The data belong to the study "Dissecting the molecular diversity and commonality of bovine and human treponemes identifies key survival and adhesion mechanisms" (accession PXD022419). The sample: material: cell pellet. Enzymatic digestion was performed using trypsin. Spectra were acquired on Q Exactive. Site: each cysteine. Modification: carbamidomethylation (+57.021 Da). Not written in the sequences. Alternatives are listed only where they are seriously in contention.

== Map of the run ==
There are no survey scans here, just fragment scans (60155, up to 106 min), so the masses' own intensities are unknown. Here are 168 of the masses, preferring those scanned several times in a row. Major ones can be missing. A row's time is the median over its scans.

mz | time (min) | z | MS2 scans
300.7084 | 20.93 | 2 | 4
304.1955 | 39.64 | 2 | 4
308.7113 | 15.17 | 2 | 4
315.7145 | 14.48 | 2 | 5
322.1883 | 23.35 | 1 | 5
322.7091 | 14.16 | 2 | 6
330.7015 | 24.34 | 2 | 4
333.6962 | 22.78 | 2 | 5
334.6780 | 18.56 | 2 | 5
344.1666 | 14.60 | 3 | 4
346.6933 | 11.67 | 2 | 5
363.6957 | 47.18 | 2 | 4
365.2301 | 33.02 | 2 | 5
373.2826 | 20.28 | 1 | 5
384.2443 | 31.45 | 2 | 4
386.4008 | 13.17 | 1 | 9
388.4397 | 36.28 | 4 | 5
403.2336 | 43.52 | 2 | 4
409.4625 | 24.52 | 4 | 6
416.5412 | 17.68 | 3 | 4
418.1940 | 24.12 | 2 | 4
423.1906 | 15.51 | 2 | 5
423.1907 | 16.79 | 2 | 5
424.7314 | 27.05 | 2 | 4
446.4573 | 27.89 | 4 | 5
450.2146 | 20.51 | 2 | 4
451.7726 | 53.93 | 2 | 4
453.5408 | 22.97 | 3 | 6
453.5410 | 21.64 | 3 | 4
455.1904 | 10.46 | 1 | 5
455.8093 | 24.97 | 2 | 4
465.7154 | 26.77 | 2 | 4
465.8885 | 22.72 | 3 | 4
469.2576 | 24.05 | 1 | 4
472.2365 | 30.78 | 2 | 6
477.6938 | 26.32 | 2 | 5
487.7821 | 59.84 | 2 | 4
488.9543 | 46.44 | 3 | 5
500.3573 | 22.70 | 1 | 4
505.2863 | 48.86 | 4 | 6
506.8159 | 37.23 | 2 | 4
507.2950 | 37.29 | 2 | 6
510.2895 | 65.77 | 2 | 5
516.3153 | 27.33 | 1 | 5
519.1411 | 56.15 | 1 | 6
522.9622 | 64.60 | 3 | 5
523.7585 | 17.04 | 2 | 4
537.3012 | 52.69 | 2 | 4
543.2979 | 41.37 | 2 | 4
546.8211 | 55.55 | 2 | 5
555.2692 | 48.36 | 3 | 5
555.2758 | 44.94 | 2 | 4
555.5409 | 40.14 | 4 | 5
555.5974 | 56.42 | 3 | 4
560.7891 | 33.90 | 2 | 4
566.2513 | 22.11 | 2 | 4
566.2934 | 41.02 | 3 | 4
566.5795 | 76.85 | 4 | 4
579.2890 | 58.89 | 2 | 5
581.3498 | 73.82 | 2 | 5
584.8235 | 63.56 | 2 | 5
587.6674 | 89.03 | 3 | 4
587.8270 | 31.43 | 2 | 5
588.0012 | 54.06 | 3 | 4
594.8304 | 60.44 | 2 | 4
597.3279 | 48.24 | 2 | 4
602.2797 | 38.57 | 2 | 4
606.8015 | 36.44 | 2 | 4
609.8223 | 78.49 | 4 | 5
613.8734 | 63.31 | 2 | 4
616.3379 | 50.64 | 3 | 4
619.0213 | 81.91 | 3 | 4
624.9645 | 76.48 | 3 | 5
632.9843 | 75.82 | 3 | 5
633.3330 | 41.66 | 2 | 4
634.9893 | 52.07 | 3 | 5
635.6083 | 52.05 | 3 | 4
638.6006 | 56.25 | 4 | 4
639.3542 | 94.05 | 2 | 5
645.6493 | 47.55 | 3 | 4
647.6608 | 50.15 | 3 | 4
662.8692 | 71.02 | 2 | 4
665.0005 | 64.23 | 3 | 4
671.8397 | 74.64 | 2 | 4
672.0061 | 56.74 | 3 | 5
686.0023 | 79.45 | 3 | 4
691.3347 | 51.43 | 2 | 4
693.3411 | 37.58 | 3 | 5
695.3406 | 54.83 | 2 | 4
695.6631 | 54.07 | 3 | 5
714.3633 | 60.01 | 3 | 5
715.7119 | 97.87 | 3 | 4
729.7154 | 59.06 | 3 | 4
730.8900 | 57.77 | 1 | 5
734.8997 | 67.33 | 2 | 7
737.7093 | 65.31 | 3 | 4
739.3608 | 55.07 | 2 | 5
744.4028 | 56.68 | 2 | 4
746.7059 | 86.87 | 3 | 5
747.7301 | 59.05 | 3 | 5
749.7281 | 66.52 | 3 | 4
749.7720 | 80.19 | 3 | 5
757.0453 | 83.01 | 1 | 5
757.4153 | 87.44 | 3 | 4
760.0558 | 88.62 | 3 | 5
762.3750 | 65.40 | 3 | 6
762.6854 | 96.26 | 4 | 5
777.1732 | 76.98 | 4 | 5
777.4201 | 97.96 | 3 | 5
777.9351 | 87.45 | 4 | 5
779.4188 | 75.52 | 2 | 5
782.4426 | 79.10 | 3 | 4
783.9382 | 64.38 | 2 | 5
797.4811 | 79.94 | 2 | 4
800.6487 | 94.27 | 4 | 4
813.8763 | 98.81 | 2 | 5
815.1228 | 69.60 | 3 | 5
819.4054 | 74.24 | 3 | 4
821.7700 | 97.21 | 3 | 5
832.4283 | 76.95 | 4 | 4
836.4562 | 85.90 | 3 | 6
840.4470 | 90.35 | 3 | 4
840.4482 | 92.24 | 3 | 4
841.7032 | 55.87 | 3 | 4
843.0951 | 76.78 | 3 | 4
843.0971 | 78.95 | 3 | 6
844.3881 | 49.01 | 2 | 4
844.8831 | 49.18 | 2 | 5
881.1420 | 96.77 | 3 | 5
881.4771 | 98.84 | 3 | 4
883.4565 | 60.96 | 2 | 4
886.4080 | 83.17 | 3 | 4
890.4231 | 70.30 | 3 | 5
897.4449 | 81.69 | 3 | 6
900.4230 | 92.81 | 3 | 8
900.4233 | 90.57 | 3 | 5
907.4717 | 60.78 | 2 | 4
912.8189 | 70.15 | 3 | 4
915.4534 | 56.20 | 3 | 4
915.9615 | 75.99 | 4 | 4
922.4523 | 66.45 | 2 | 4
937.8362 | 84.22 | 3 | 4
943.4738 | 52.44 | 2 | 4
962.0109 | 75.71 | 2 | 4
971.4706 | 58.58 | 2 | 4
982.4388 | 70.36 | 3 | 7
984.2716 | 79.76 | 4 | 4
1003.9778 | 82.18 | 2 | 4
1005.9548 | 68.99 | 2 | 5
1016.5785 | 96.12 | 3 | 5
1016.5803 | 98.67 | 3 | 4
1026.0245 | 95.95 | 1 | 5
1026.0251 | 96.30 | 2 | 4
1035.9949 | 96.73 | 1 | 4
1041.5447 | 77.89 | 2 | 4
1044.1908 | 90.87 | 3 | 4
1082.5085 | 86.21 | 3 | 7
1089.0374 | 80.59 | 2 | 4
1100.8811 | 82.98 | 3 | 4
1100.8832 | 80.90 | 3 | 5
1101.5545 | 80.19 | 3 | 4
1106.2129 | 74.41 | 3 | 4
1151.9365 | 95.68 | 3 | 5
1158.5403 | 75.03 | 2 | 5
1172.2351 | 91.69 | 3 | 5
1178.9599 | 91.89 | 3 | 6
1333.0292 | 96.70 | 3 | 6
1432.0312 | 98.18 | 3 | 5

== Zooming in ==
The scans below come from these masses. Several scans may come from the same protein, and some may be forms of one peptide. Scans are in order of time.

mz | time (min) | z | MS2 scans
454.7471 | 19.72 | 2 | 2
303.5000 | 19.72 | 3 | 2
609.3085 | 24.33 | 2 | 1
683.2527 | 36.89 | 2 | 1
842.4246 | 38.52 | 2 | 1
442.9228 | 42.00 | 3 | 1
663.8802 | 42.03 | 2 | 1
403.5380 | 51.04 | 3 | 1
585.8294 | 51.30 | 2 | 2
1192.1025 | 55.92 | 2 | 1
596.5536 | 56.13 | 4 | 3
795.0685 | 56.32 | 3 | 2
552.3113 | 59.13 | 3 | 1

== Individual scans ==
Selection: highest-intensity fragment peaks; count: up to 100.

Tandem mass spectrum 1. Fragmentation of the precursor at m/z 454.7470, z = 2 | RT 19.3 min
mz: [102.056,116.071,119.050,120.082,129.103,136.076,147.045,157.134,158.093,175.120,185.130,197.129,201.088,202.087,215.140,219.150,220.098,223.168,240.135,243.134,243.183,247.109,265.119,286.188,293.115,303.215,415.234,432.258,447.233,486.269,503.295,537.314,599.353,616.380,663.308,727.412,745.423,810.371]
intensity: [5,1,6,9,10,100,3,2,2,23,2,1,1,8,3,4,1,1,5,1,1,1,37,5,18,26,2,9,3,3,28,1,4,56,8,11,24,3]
Assignment: YELAEKR
Certainty: secure
Source protein: Iron-containing alcohol dehydrogenase (FUT82_07395, A0AAE6IT57, Treponema phagedenis)
Fragment annotation:
ion	m/z
imm E	102.056
imm Y	136.076
int(LA-CO)	157.134
y1-NH3	158.093
y1	175.120
int(LA)	185.130
int(AE)	201.088
int(EL-CO)	215.140
int(EL)	243.134
a2	265.119
y2-NH3	286.188
b2	293.115
y2	303.215
y3-NH3	415.234
y3	432.258
y4-NH3	486.269
y4	503.295
y5-NH3	599.353
y5	616.380
y6-H2O	727.412
y6	745.423

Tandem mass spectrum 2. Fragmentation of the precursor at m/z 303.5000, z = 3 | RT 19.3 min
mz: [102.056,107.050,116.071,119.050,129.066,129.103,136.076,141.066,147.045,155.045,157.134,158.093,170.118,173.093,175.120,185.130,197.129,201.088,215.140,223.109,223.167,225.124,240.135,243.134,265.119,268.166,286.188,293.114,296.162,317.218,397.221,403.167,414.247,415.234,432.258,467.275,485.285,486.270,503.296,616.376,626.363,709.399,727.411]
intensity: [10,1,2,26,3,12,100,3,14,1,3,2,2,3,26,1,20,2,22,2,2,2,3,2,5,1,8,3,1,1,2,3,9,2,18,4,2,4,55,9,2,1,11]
The same neutral mass as scan 1, at another charge and at about the same time. The peaks in common include scan 1's b2, y1, y3, y4 and y5.
Assignment: YELAEKR
Certainty: secure
Source protein: Iron-containing alcohol dehydrogenase (FUT82_07395, A0AAE6IT57, Treponema phagedenis)
Fragment annotation:
ion	m/z
imm E	102.056
imm Y	136.076
int(LA-CO)	157.134
y1-NH3	158.093
int(AE-CO)	173.093
y1	175.120
int(LA)	185.130
int(AE)	201.088
int(EL-CO)	215.140
int(EL-H2O)	225.124
int(EL)	243.134
a2	265.119
y2-NH3	286.188
b2	293.114
y3-H2O	414.247
y3-NH3	415.234
y3	432.258
y4-H2O	485.285
y4-NH3	486.270
y4	503.296
y5	616.376
y6-H2O	727.411

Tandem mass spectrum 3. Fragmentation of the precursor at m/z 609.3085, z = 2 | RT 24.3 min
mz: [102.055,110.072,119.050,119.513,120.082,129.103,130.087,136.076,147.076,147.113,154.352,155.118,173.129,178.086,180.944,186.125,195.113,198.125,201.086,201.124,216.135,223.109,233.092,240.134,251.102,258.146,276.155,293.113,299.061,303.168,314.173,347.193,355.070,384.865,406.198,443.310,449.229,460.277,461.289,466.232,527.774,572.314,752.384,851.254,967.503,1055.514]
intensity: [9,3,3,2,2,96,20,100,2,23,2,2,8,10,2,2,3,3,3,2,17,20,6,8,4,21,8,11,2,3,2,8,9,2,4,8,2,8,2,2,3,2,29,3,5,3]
Assignment: YSSKYELAEK
Certainty: secure
Source protein: Iron-containing alcohol dehydrogenase (FUT82_07395, A0AAE6IT57, Treponema phagedenis)
Fragment annotation:
ion	m/z
imm E	102.055
y1-H2O	129.103
y1-NH3	130.087
imm Y	136.076
y1	147.113
int(SK-H2O)	198.125
int(AE)	201.086
int(SK)	216.135
a2	223.109
b2-H2O	233.092
b2	251.102
y2-H2O	258.146
y2	276.155
int(YE)	293.113
int(SSK)	303.168
int(ELA)	314.173
y3	347.193
int(YEL)	406.198
y4	460.277
b4	466.232
y9^2	527.774
y6	752.384
y8	967.503

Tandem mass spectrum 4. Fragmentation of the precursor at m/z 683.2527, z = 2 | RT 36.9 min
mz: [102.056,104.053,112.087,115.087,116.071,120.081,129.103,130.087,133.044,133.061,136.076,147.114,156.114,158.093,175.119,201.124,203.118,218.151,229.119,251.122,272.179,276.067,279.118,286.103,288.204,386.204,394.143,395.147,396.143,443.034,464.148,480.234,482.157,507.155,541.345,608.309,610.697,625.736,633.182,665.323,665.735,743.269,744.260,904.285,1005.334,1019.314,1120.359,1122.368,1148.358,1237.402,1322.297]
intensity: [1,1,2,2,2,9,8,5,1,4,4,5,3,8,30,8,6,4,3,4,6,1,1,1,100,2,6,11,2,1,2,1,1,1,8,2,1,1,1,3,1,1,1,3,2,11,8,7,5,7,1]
Assignment: DCTEVDFNEAK, carrying a calcium ion in place of two protons (+37.947 Da) at an undetermined site
Certainty: probable
Source protein: Iron-containing alcohol dehydrogenase (FUT82_07395, A0AAE6IT57, Treponema phagedenis)
Fragment annotation:
ion	m/z
imm E	102.056
imm F	120.081
y1-H2O	129.103
y1-NH3	130.087
imm C(cam)	133.044
y1	147.114
y2-NH3	201.124
y2	218.151
b2	276.067
y5	608.309
y10^2	625.736
b8	1019.314
a9	1120.359
b9	1148.358

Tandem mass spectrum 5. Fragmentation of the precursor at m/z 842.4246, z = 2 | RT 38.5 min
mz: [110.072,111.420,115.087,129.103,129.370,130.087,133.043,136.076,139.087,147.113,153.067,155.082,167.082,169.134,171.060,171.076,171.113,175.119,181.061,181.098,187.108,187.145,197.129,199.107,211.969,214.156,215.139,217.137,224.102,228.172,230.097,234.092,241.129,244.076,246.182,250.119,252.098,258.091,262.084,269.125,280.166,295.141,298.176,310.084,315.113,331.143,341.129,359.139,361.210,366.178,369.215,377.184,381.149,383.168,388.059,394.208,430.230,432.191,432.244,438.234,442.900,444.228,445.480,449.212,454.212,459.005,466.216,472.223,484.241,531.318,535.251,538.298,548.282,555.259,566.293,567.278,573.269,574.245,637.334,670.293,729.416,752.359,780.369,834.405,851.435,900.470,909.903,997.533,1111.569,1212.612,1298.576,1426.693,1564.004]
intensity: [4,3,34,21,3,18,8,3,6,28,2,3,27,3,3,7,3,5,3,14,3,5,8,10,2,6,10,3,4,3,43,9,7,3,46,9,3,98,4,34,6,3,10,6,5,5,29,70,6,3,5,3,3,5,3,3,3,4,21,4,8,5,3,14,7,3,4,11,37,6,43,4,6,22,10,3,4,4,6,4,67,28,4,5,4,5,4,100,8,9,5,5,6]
Assignment: PCTLTNPGNPTVADVK
Certainty: secure
Source protein: Iron-containing alcohol dehydrogenase (FUT82_07395, A0AAE6IT57, Treponema phagedenis)
Fragment annotation:
ion	m/z
y1-H2O	129.103
y1-NH3	130.087
imm C(cam)	133.043
y1	147.113
int(PG)	155.082
int(VA)	171.113
int(PT-H2O)	181.098
int(TL-CO)	187.145
int(TL-H2O)	197.129
int(PT)	199.107
int(TL)	215.139
y2-H2O	228.172
a2	230.097
int(CT-CO)	234.092
int(CT-H2O)	244.076
y2	246.182
b2	258.091
int(CT)	262.084
int(NPG)	269.125
int(PTV-H2O)	280.166
int(PTV)	298.176
a3	331.143
b3-H2O	341.129
b3	359.139
y3	361.210
int(PGNP)	366.178
int(PTVA)	369.215
int(NPGN)	383.168
int(TLTN)	430.230
y4	432.244
a4	444.228
b4-H2O	454.212
b4	472.223
int(PTVAD)	484.241
y5	531.318
b5-H2O	555.259
int(PGNPTV)	566.293
b5	573.269
b6-NH3	670.293
y7	729.416
y9	900.470
y10	997.533
y11	1111.569
y12	1212.612

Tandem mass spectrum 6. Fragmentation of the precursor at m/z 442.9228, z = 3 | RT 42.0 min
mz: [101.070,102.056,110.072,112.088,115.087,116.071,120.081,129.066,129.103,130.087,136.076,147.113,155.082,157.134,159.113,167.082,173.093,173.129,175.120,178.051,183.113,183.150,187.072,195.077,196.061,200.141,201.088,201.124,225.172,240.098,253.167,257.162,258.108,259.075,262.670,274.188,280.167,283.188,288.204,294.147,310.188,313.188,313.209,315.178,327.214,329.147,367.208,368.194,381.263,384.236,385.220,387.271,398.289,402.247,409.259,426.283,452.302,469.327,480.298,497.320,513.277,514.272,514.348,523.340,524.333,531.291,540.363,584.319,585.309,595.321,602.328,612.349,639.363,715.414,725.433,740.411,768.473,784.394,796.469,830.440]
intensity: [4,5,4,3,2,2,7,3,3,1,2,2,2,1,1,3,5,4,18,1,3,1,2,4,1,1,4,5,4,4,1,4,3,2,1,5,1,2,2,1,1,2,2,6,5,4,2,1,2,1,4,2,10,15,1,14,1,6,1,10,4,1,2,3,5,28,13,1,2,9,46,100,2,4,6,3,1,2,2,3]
Assignment: RLGVADIAEQVR
Certainty: secure
Source protein: Iron-containing alcohol dehydrogenase (FUT82_07395, A0AAE6IT57, Treponema phagedenis)
Fragment annotation:
ion	m/z
imm Q	101.070
imm E	102.056
imm R-NH3	112.088
int(AE-CO)	173.093
y1	175.120
int(AD)	187.072
int(AE)	201.088
int(EQ-H2O)	240.098
b2-NH3	253.167
y2-NH3	257.162
int(EQ)	258.108
y2	274.188
b3-NH3	310.188
b3	327.214
int(AEQ)	329.147
y3-H2O	384.236
y3-NH3	385.220
a4	398.289
y3	402.247
b4-NH3	409.259
b4	426.283
a5	469.327
b5-NH3	480.298
b5	497.320
y4-H2O	513.277
y4	531.291
y5-H2O	584.319
b6-NH3	595.321
y5	602.328
b6	612.349
y6	715.414
b7	725.433
a8	768.473
b8	796.469
y7	830.440
Probably mixed in: EM(ox)LSLTDHLVR, charge 3, m/z 443.90; its peaks: y3 387.271, y4 524.333, y5 639.363, y6 740.411

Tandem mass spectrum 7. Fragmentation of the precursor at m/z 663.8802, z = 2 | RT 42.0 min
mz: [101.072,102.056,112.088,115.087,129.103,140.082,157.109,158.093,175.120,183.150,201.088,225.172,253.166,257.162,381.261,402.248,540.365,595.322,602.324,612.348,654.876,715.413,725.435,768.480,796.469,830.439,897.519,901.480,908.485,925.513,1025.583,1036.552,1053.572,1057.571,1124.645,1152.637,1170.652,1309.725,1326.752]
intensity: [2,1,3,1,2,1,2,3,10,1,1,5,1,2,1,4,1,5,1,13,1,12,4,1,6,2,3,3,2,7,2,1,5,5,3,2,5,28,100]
Same neutral mass as scan 6, at another charge and at about the same time. The peaks in common include scan 6's b6, b7, b8, y1, y3, y5, y6 and y7.
Assignment: RLGVADIAEQVR
Certainty: secure
Source protein: Iron-containing alcohol dehydrogenase (FUT82_07395, A0AAE6IT57, Treponema phagedenis)
Fragment annotation:
ion	m/z
imm Q	101.072
imm E	102.056
imm R-NH3	112.088
y1-H2O	157.109
y1-NH3	158.093
y1	175.120
b2-NH3	253.166
y2-NH3	257.162
y3	402.248
b6-NH3	595.322
y5	602.324
b6	612.348
precursor-H2O^2	654.876
y6	715.413
b7	725.435
a8	768.480
b8	796.469
y7	830.439
a9	897.519
y8	901.480
b9-NH3	908.485
b9	925.513
a10	1025.583
b10-NH3	1036.552
b10	1053.572
y10	1057.571
a11	1124.645
b11	1152.637
y11	1170.652
precursor	1326.752

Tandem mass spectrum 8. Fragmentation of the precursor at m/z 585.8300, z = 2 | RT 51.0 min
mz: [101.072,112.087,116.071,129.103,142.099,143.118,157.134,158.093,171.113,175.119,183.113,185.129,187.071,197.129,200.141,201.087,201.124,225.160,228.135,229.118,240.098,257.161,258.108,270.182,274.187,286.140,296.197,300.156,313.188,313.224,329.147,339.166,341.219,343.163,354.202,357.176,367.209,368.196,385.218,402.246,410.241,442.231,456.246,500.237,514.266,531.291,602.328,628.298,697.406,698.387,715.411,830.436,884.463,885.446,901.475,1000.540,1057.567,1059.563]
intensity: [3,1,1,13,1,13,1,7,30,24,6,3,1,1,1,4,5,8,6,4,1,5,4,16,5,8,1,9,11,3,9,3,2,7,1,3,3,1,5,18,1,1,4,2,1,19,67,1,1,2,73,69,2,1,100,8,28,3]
Compared with scan 7, the neutral mass is about 156.10 Da lighter. Shared peaks include scan 7's y1, y3, y5, y6, y7, y8 and y10. Shifted by that mass: that scan's b6 to 456.246 (b5 here).
Assignment: LGVADIAEQVR
Certainty: secure
Source protein: Iron-containing alcohol dehydrogenase (FUT82_07395, A0AAE6IT57, Treponema phagedenis)
Fragment annotation:
ion	m/z
imm Q	101.072
imm R-NH3	112.087
a2	143.118
int(IA-CO)	157.134
y1-NH3	158.093
b2	171.113
y1	175.119
int(IA)	185.129
int(AD)	187.071
int(QV-CO)	200.141
int(AE)	201.087
int(DI-CO)	201.124
int(QV)	228.135
int(DI)	229.118
int(EQ-H2O)	240.098
y2-NH3	257.161
int(EQ)	258.108
b3	270.182
y2	274.187
int(VAD)	286.140
int(ADI)	300.156
a4	313.224
int(AEQ)	329.147
int(EQV-H2O)	339.166
b4	341.219
int(GVAD)	343.163
int(EQV)	357.176
y3-NH3	385.218
y3	402.246
int(IAEQ)	442.231
b5	456.246
y4-NH3	514.266
y4	531.291
y5	602.328
y6-H2O	697.406
y6-NH3	698.387
y6	715.411
y7	830.436
y8	901.475
y9	1000.540
y10	1057.567

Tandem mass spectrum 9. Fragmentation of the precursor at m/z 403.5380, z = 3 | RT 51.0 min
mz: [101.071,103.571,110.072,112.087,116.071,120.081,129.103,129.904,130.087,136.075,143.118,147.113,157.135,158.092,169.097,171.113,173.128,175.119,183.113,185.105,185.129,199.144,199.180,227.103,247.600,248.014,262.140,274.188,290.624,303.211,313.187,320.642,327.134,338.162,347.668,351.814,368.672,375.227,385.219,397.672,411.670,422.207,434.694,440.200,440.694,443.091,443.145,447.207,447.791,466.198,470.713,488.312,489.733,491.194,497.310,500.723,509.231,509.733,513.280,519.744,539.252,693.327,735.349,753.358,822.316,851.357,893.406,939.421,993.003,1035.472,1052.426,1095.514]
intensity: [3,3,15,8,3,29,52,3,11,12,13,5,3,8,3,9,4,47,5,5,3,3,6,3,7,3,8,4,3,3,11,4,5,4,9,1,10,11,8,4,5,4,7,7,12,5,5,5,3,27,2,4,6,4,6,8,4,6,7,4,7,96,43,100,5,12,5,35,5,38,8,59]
Compared with scan 8, the neutral mass is about 37.95 Da heavier. Recurring here: scan 8's b2, y1 and y2. Moved by the same mass: that scan's y6 to 753.358, y8 to 939.421, y10 to 1095.514.
Assignment: LGVADIAEQVR + a calcium ion in place of two protons (+37.947 Da) (site open)
Certainty: probable
Source protein: Iron-containing alcohol dehydrogenase (FUT82_07395, A0AAE6IT57, Treponema phagedenis)
Fragment annotation:
ion	m/z
imm Q	101.071
imm R-NH3	112.087
a2	143.118
int(IA-CO)	157.135
y1-NH3	158.092
b2	171.113
y1	175.119
int(IA)	185.129
y2	274.188
y5^2	320.642
y6-NH3^2	368.672
y3-NH3	385.219
y7^2	434.694
y9^2	519.744
y10-H2O^2	539.252
y6-H2O	735.349
y6	753.358
y7-NH3	851.357
y8	939.421
y10	1095.514

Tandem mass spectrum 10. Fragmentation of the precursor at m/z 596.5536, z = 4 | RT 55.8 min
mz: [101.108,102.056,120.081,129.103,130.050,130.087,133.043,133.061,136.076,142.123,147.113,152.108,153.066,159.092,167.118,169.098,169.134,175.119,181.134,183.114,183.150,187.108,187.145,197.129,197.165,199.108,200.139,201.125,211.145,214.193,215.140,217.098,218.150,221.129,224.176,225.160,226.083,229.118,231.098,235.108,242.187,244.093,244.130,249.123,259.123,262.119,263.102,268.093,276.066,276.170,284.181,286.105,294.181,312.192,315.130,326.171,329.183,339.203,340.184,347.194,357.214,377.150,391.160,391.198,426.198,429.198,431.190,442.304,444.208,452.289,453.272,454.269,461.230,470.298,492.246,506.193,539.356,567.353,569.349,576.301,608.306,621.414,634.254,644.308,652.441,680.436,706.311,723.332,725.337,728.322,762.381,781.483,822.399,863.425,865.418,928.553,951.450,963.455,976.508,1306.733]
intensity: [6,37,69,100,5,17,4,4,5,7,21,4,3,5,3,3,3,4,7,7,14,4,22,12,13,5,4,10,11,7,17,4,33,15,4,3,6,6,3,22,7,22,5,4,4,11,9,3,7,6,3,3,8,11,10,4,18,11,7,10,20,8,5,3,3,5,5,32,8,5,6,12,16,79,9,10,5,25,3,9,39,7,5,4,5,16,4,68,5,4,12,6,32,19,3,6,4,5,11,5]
Against scan 4, the neutral mass is about 1017.69 Da heavier. Recurring here: that scan's y1, y2 and y5.
Assignment: KLDIPLTFKDCTEVDFNEAK
Certainty: secure
Source protein: Iron-containing alcohol dehydrogenase (FUT82_07395, A0AAE6IT57, Treponema phagedenis)
Fragment annotation:
ion	m/z
a1	101.108
imm E	102.056
imm F	120.081
y1-H2O	129.103
y1-NH3	130.087
imm C(cam)	133.043
y1	147.113
int(IP-CO)	183.150
int(LT-CO)	187.145
int(LT-H2O)	197.129
y2-H2O	200.139
y2-NH3	201.125
int(IP)	211.145
a2	214.193
int(LT)	215.140
y2	218.150
int(TF-CO)	221.129
b2-H2O	224.176
b2-NH3	225.160
int(NE-H2O)	226.083
int(LD)	229.118
int(TE)	231.098
int(DF-CO)	235.108
b2	242.187
int(NE)	244.093
int(KD)	244.130
int(TF)	249.123
int(FN)	262.119
int(DF)	263.102
int(DC)	276.066
int(FK)	276.170
b5^2	284.181
int(PLT-H2O)	294.181
int(PLT)	312.192
int(NEA)	315.130
int(DIP)	326.171
y3-H2O	329.183
b3-H2O	339.203
b3-NH3	340.184
y3	347.194
b3	357.214
int(FNE)	391.160
int(FKD)	391.198
a4	442.304
y4-NH3	444.208
b4-H2O	452.289
b4-NH3	453.272
b4	470.298
int(TFKD)	492.246
int(DFNE)	506.193
a5	539.356
b5	567.353
y5	608.306
a6	652.441
b6	680.436
y6-NH3	706.311
y6	723.332
y12^2	728.322
b7	781.483
y7	822.399
b8	928.553
y8	951.450

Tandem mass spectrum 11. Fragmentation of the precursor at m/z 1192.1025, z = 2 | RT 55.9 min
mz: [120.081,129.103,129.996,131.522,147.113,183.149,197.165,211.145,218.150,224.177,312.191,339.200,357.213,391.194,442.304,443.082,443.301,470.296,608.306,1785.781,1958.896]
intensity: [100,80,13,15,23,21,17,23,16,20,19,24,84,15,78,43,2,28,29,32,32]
Same neutral mass as scan 10, in a different charge state and at about the same time. Shared peaks include scan 10's b3, b4, y1, y2 and y5.
Assignment: KLDIPLTFKDCTEVDFNEAK
Certainty: probable
Source protein: Iron-containing alcohol dehydrogenase (FUT82_07395, A0AAE6IT57, Treponema phagedenis)
Fragment annotation:
ion	m/z
imm F	120.081
y1-H2O	129.103
y1	147.113
int(IP-CO)	183.149
int(IP)	211.145
y2	218.150
b2-H2O	224.177
int(PLT)	312.191
b3-H2O	339.200
b3	357.213
int(FKD)	391.194
a4	442.304
b4	470.296
y5	608.306

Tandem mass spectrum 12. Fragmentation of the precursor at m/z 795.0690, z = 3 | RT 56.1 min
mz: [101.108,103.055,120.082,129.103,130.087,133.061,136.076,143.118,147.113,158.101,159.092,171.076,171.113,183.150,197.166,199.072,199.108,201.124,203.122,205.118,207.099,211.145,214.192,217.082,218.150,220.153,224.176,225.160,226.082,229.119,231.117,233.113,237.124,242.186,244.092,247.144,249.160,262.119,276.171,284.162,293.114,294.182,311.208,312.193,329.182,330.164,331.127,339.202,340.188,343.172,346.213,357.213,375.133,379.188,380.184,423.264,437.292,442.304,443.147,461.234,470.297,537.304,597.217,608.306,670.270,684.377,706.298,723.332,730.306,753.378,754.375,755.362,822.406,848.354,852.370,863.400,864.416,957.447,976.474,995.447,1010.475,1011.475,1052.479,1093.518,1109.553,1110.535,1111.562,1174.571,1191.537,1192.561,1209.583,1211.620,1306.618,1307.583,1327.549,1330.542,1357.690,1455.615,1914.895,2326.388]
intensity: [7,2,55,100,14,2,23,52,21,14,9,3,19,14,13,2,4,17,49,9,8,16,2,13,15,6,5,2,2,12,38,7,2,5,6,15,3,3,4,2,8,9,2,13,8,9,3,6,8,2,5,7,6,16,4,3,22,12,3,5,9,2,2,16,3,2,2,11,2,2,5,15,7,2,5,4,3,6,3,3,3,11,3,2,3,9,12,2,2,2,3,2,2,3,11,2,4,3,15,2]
The same neutral mass as scan 10, in a different charge state and at about the same time. Recurring here: that scan's b2, b3, b4, y1, y2, y5, y6 and y7.
Assignment: KLDIPLTFKDCTEVDFNEAK
Certainty: secure
Source protein: Iron-containing alcohol dehydrogenase (FUT82_07395, A0AAE6IT57, Treponema phagedenis)
Fragment annotation:
ion	m/z
a1	101.108
imm F	120.082
y1-H2O	129.103
y1-NH3	130.087
y1	147.113
y2-NH3	201.124
a2	214.192
y2	218.150
b2-H2O	224.176
b2-NH3	225.160
y4^2	231.117
b2	242.186
int(PLT-H2O)	294.182
int(PLT)	312.193
y3-H2O	329.182
y3-NH3	330.164
b3-H2O	339.202
b3-NH3	340.188
b3	357.213
a4	442.304
y4	461.234
b4	470.297
y5	608.306
y6-NH3	706.298
y6	723.332
y7	822.406
y16^2	957.447
y9	1052.479
b19-NH3^2	1110.535
y11	1327.549

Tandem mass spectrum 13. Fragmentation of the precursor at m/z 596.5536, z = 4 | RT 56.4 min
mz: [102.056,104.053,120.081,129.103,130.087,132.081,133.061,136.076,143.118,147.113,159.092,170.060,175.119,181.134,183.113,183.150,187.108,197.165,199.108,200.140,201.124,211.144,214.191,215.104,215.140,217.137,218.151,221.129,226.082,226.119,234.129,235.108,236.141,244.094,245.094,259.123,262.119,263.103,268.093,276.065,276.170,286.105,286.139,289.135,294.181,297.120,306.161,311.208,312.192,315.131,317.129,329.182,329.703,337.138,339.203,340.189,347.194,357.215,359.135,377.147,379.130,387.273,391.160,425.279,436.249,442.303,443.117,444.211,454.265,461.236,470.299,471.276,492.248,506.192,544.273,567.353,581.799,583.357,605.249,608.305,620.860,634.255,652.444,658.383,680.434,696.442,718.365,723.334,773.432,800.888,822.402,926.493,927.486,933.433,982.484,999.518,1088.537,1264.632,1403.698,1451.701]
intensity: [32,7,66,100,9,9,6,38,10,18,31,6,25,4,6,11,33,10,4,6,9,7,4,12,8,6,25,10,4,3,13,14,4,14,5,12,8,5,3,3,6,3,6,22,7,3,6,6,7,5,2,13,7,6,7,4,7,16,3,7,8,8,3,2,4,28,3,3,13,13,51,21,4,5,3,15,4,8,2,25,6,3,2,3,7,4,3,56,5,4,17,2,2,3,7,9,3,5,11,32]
Same precursor as scan 10. Recurring here: that scan's b5, b6, y1, y2, y3, y5, y6 and y7.
Assignment: KLDIPLTFKDCTEVDFNEAK
Certainty: secure
Source protein: Iron-containing alcohol dehydrogenase (FUT82_07395, A0AAE6IT57, Treponema phagedenis)
Fragment annotation:
ion	m/z
imm E	102.056
imm F	120.081
y1-H2O	129.103
y1-NH3	130.087
y1	147.113
y2-H2O	200.140
y2-NH3	201.124
a2	214.191
y2	218.151
int(PLT-H2O)	294.181
int(NEA-H2O)	297.120
int(PLT)	312.192
int(NEA)	315.131
y3-H2O	329.182
b3-H2O	339.203
b3-NH3	340.189
y3	347.194
b3	357.215
int(DFN)	377.147
int(FNE)	391.160
int(IPLT)	425.279
a4	442.303
y4-NH3	444.211
y4	461.236
b4	470.299
int(TFKD)	492.248
int(DFNE)	506.192
b5	567.353
y5	608.305
a6	652.444
b6	680.434
y6	723.334
y7	822.402
y8-H2O	933.433

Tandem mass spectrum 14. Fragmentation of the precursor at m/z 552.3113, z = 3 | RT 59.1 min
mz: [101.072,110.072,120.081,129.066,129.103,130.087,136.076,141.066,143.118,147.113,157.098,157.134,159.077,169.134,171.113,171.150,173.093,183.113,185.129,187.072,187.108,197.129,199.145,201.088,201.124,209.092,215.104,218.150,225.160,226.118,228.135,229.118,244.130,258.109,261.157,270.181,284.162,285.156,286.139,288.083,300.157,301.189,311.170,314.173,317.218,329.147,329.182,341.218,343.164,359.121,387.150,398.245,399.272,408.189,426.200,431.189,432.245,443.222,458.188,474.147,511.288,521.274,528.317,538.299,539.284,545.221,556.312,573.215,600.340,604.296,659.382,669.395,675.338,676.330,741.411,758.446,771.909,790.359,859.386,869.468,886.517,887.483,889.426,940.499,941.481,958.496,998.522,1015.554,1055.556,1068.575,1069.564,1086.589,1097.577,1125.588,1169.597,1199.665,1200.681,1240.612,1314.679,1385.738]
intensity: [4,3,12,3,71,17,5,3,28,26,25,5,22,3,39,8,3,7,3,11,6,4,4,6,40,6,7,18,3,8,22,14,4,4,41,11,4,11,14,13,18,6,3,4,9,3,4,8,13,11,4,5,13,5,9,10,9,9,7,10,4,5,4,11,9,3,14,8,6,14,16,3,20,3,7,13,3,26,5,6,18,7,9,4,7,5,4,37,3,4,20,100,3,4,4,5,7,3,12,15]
Compared with scan 8, the neutral mass is about 484.27 Da heavier. Shared peaks include scan 8's b2, b3 and b4. Shifted by that mass: that scan's y1 to 659.382 (y5 here), y2 to 758.446 (y6 here), y3 to 886.517 (y7 here), y4 to 1015.554 (y8 here), y5 to 1086.589 (y9 here).
Assignment: LGVADIAEQVRELNK
Certainty: secure
Source protein: Iron-containing alcohol dehydrogenase (FUT82_07395, A0AAE6IT57, Treponema phagedenis)
Fragment annotation:
ion	m/z
imm Q	101.072
y1-H2O	129.103
y1-NH3	130.087
a2	143.118
y1	147.113
b2	171.113
int(GVA)	228.135
y2-NH3	244.130
y2	261.157
b3	270.181
int(VAD)	286.139
int(ADI)	300.157
int(IAE)	314.173
int(AEQ)	329.147
b4	341.218
int(GVAD)	343.164
y10^2	600.340
y5	659.382
y6	758.446
y7	886.517
y8-NH3	998.522
y8	1015.554
y9-H2O	1068.575
y9-NH3	1069.564
y9	1086.589
y10	1199.665
y12	1385.738
Probably mixed in: SAGINLIVVDAGDDVAK, charge 3, m/z 552.97; its peaks: b2 159.077, y2 218.150, y3 317.218, b4 329.182, y4 432.245, b5 443.222, b6 556.312, y6 604.296, b7 669.395, y8 790.359, y9 889.426

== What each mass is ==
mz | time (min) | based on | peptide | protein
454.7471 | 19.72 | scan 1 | YELAEKR | Iron-containing alcohol dehydrogenase (A0AAE6IT57)
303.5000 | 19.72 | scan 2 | YELAEKR | Iron-containing alcohol dehydrogenase (A0AAE6IT57)
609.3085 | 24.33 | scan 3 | YSSKYELAEK | Iron-containing alcohol dehydrogenase (A0AAE6IT57)
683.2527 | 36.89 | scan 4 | DCTEVDFNEAK + a calcium ion in place of two protons (+37.947 Da) (site open) | Iron-containing alcohol dehydrogenase (A0AAE6IT57)
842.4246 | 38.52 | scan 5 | PCTLTNPGNPTVADVK | Iron-containing alcohol dehydrogenase (A0AAE6IT57)
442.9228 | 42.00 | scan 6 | RLGVADIAEQVR | Iron-containing alcohol dehydrogenase (A0AAE6IT57)
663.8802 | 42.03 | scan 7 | RLGVADIAEQVR | Iron-containing alcohol dehydrogenase (A0AAE6IT57)
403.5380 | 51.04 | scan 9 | LGVADIAEQVR with a calcium ion in place of two protons (+37.947 Da) (unlocalised) | Iron-containing alcohol dehydrogenase (A0AAE6IT57)
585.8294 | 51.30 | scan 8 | LGVADIAEQVR | Iron-containing alcohol dehydrogenase (A0AAE6IT57)
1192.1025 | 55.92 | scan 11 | KLDIPLTFKDCTEVDFNEAK | Iron-containing alcohol dehydrogenase (A0AAE6IT57)
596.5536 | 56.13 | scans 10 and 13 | KLDIPLTFKDCTEVDFNEAK | Iron-containing alcohol dehydrogenase (A0AAE6IT57)
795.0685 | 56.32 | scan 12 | KLDIPLTFKDCTEVDFNEAK | Iron-containing alcohol dehydrogenase (A0AAE6IT57)
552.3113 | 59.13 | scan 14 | LGVADIAEQVRELNK | Iron-containing alcohol dehydrogenase (A0AAE6IT57)

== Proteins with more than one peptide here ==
- Scans 1, 2, 3, 4, 5, 6, 7, 8, 9, 10, 11, 12, 13 and 14: 8 peptides of Iron-containing alcohol dehydrogenase (FUT82_07395, A0AAE6IT57, Treponema phagedenis). These scans cover residues 295-340 and 356-371 of its 384 residues.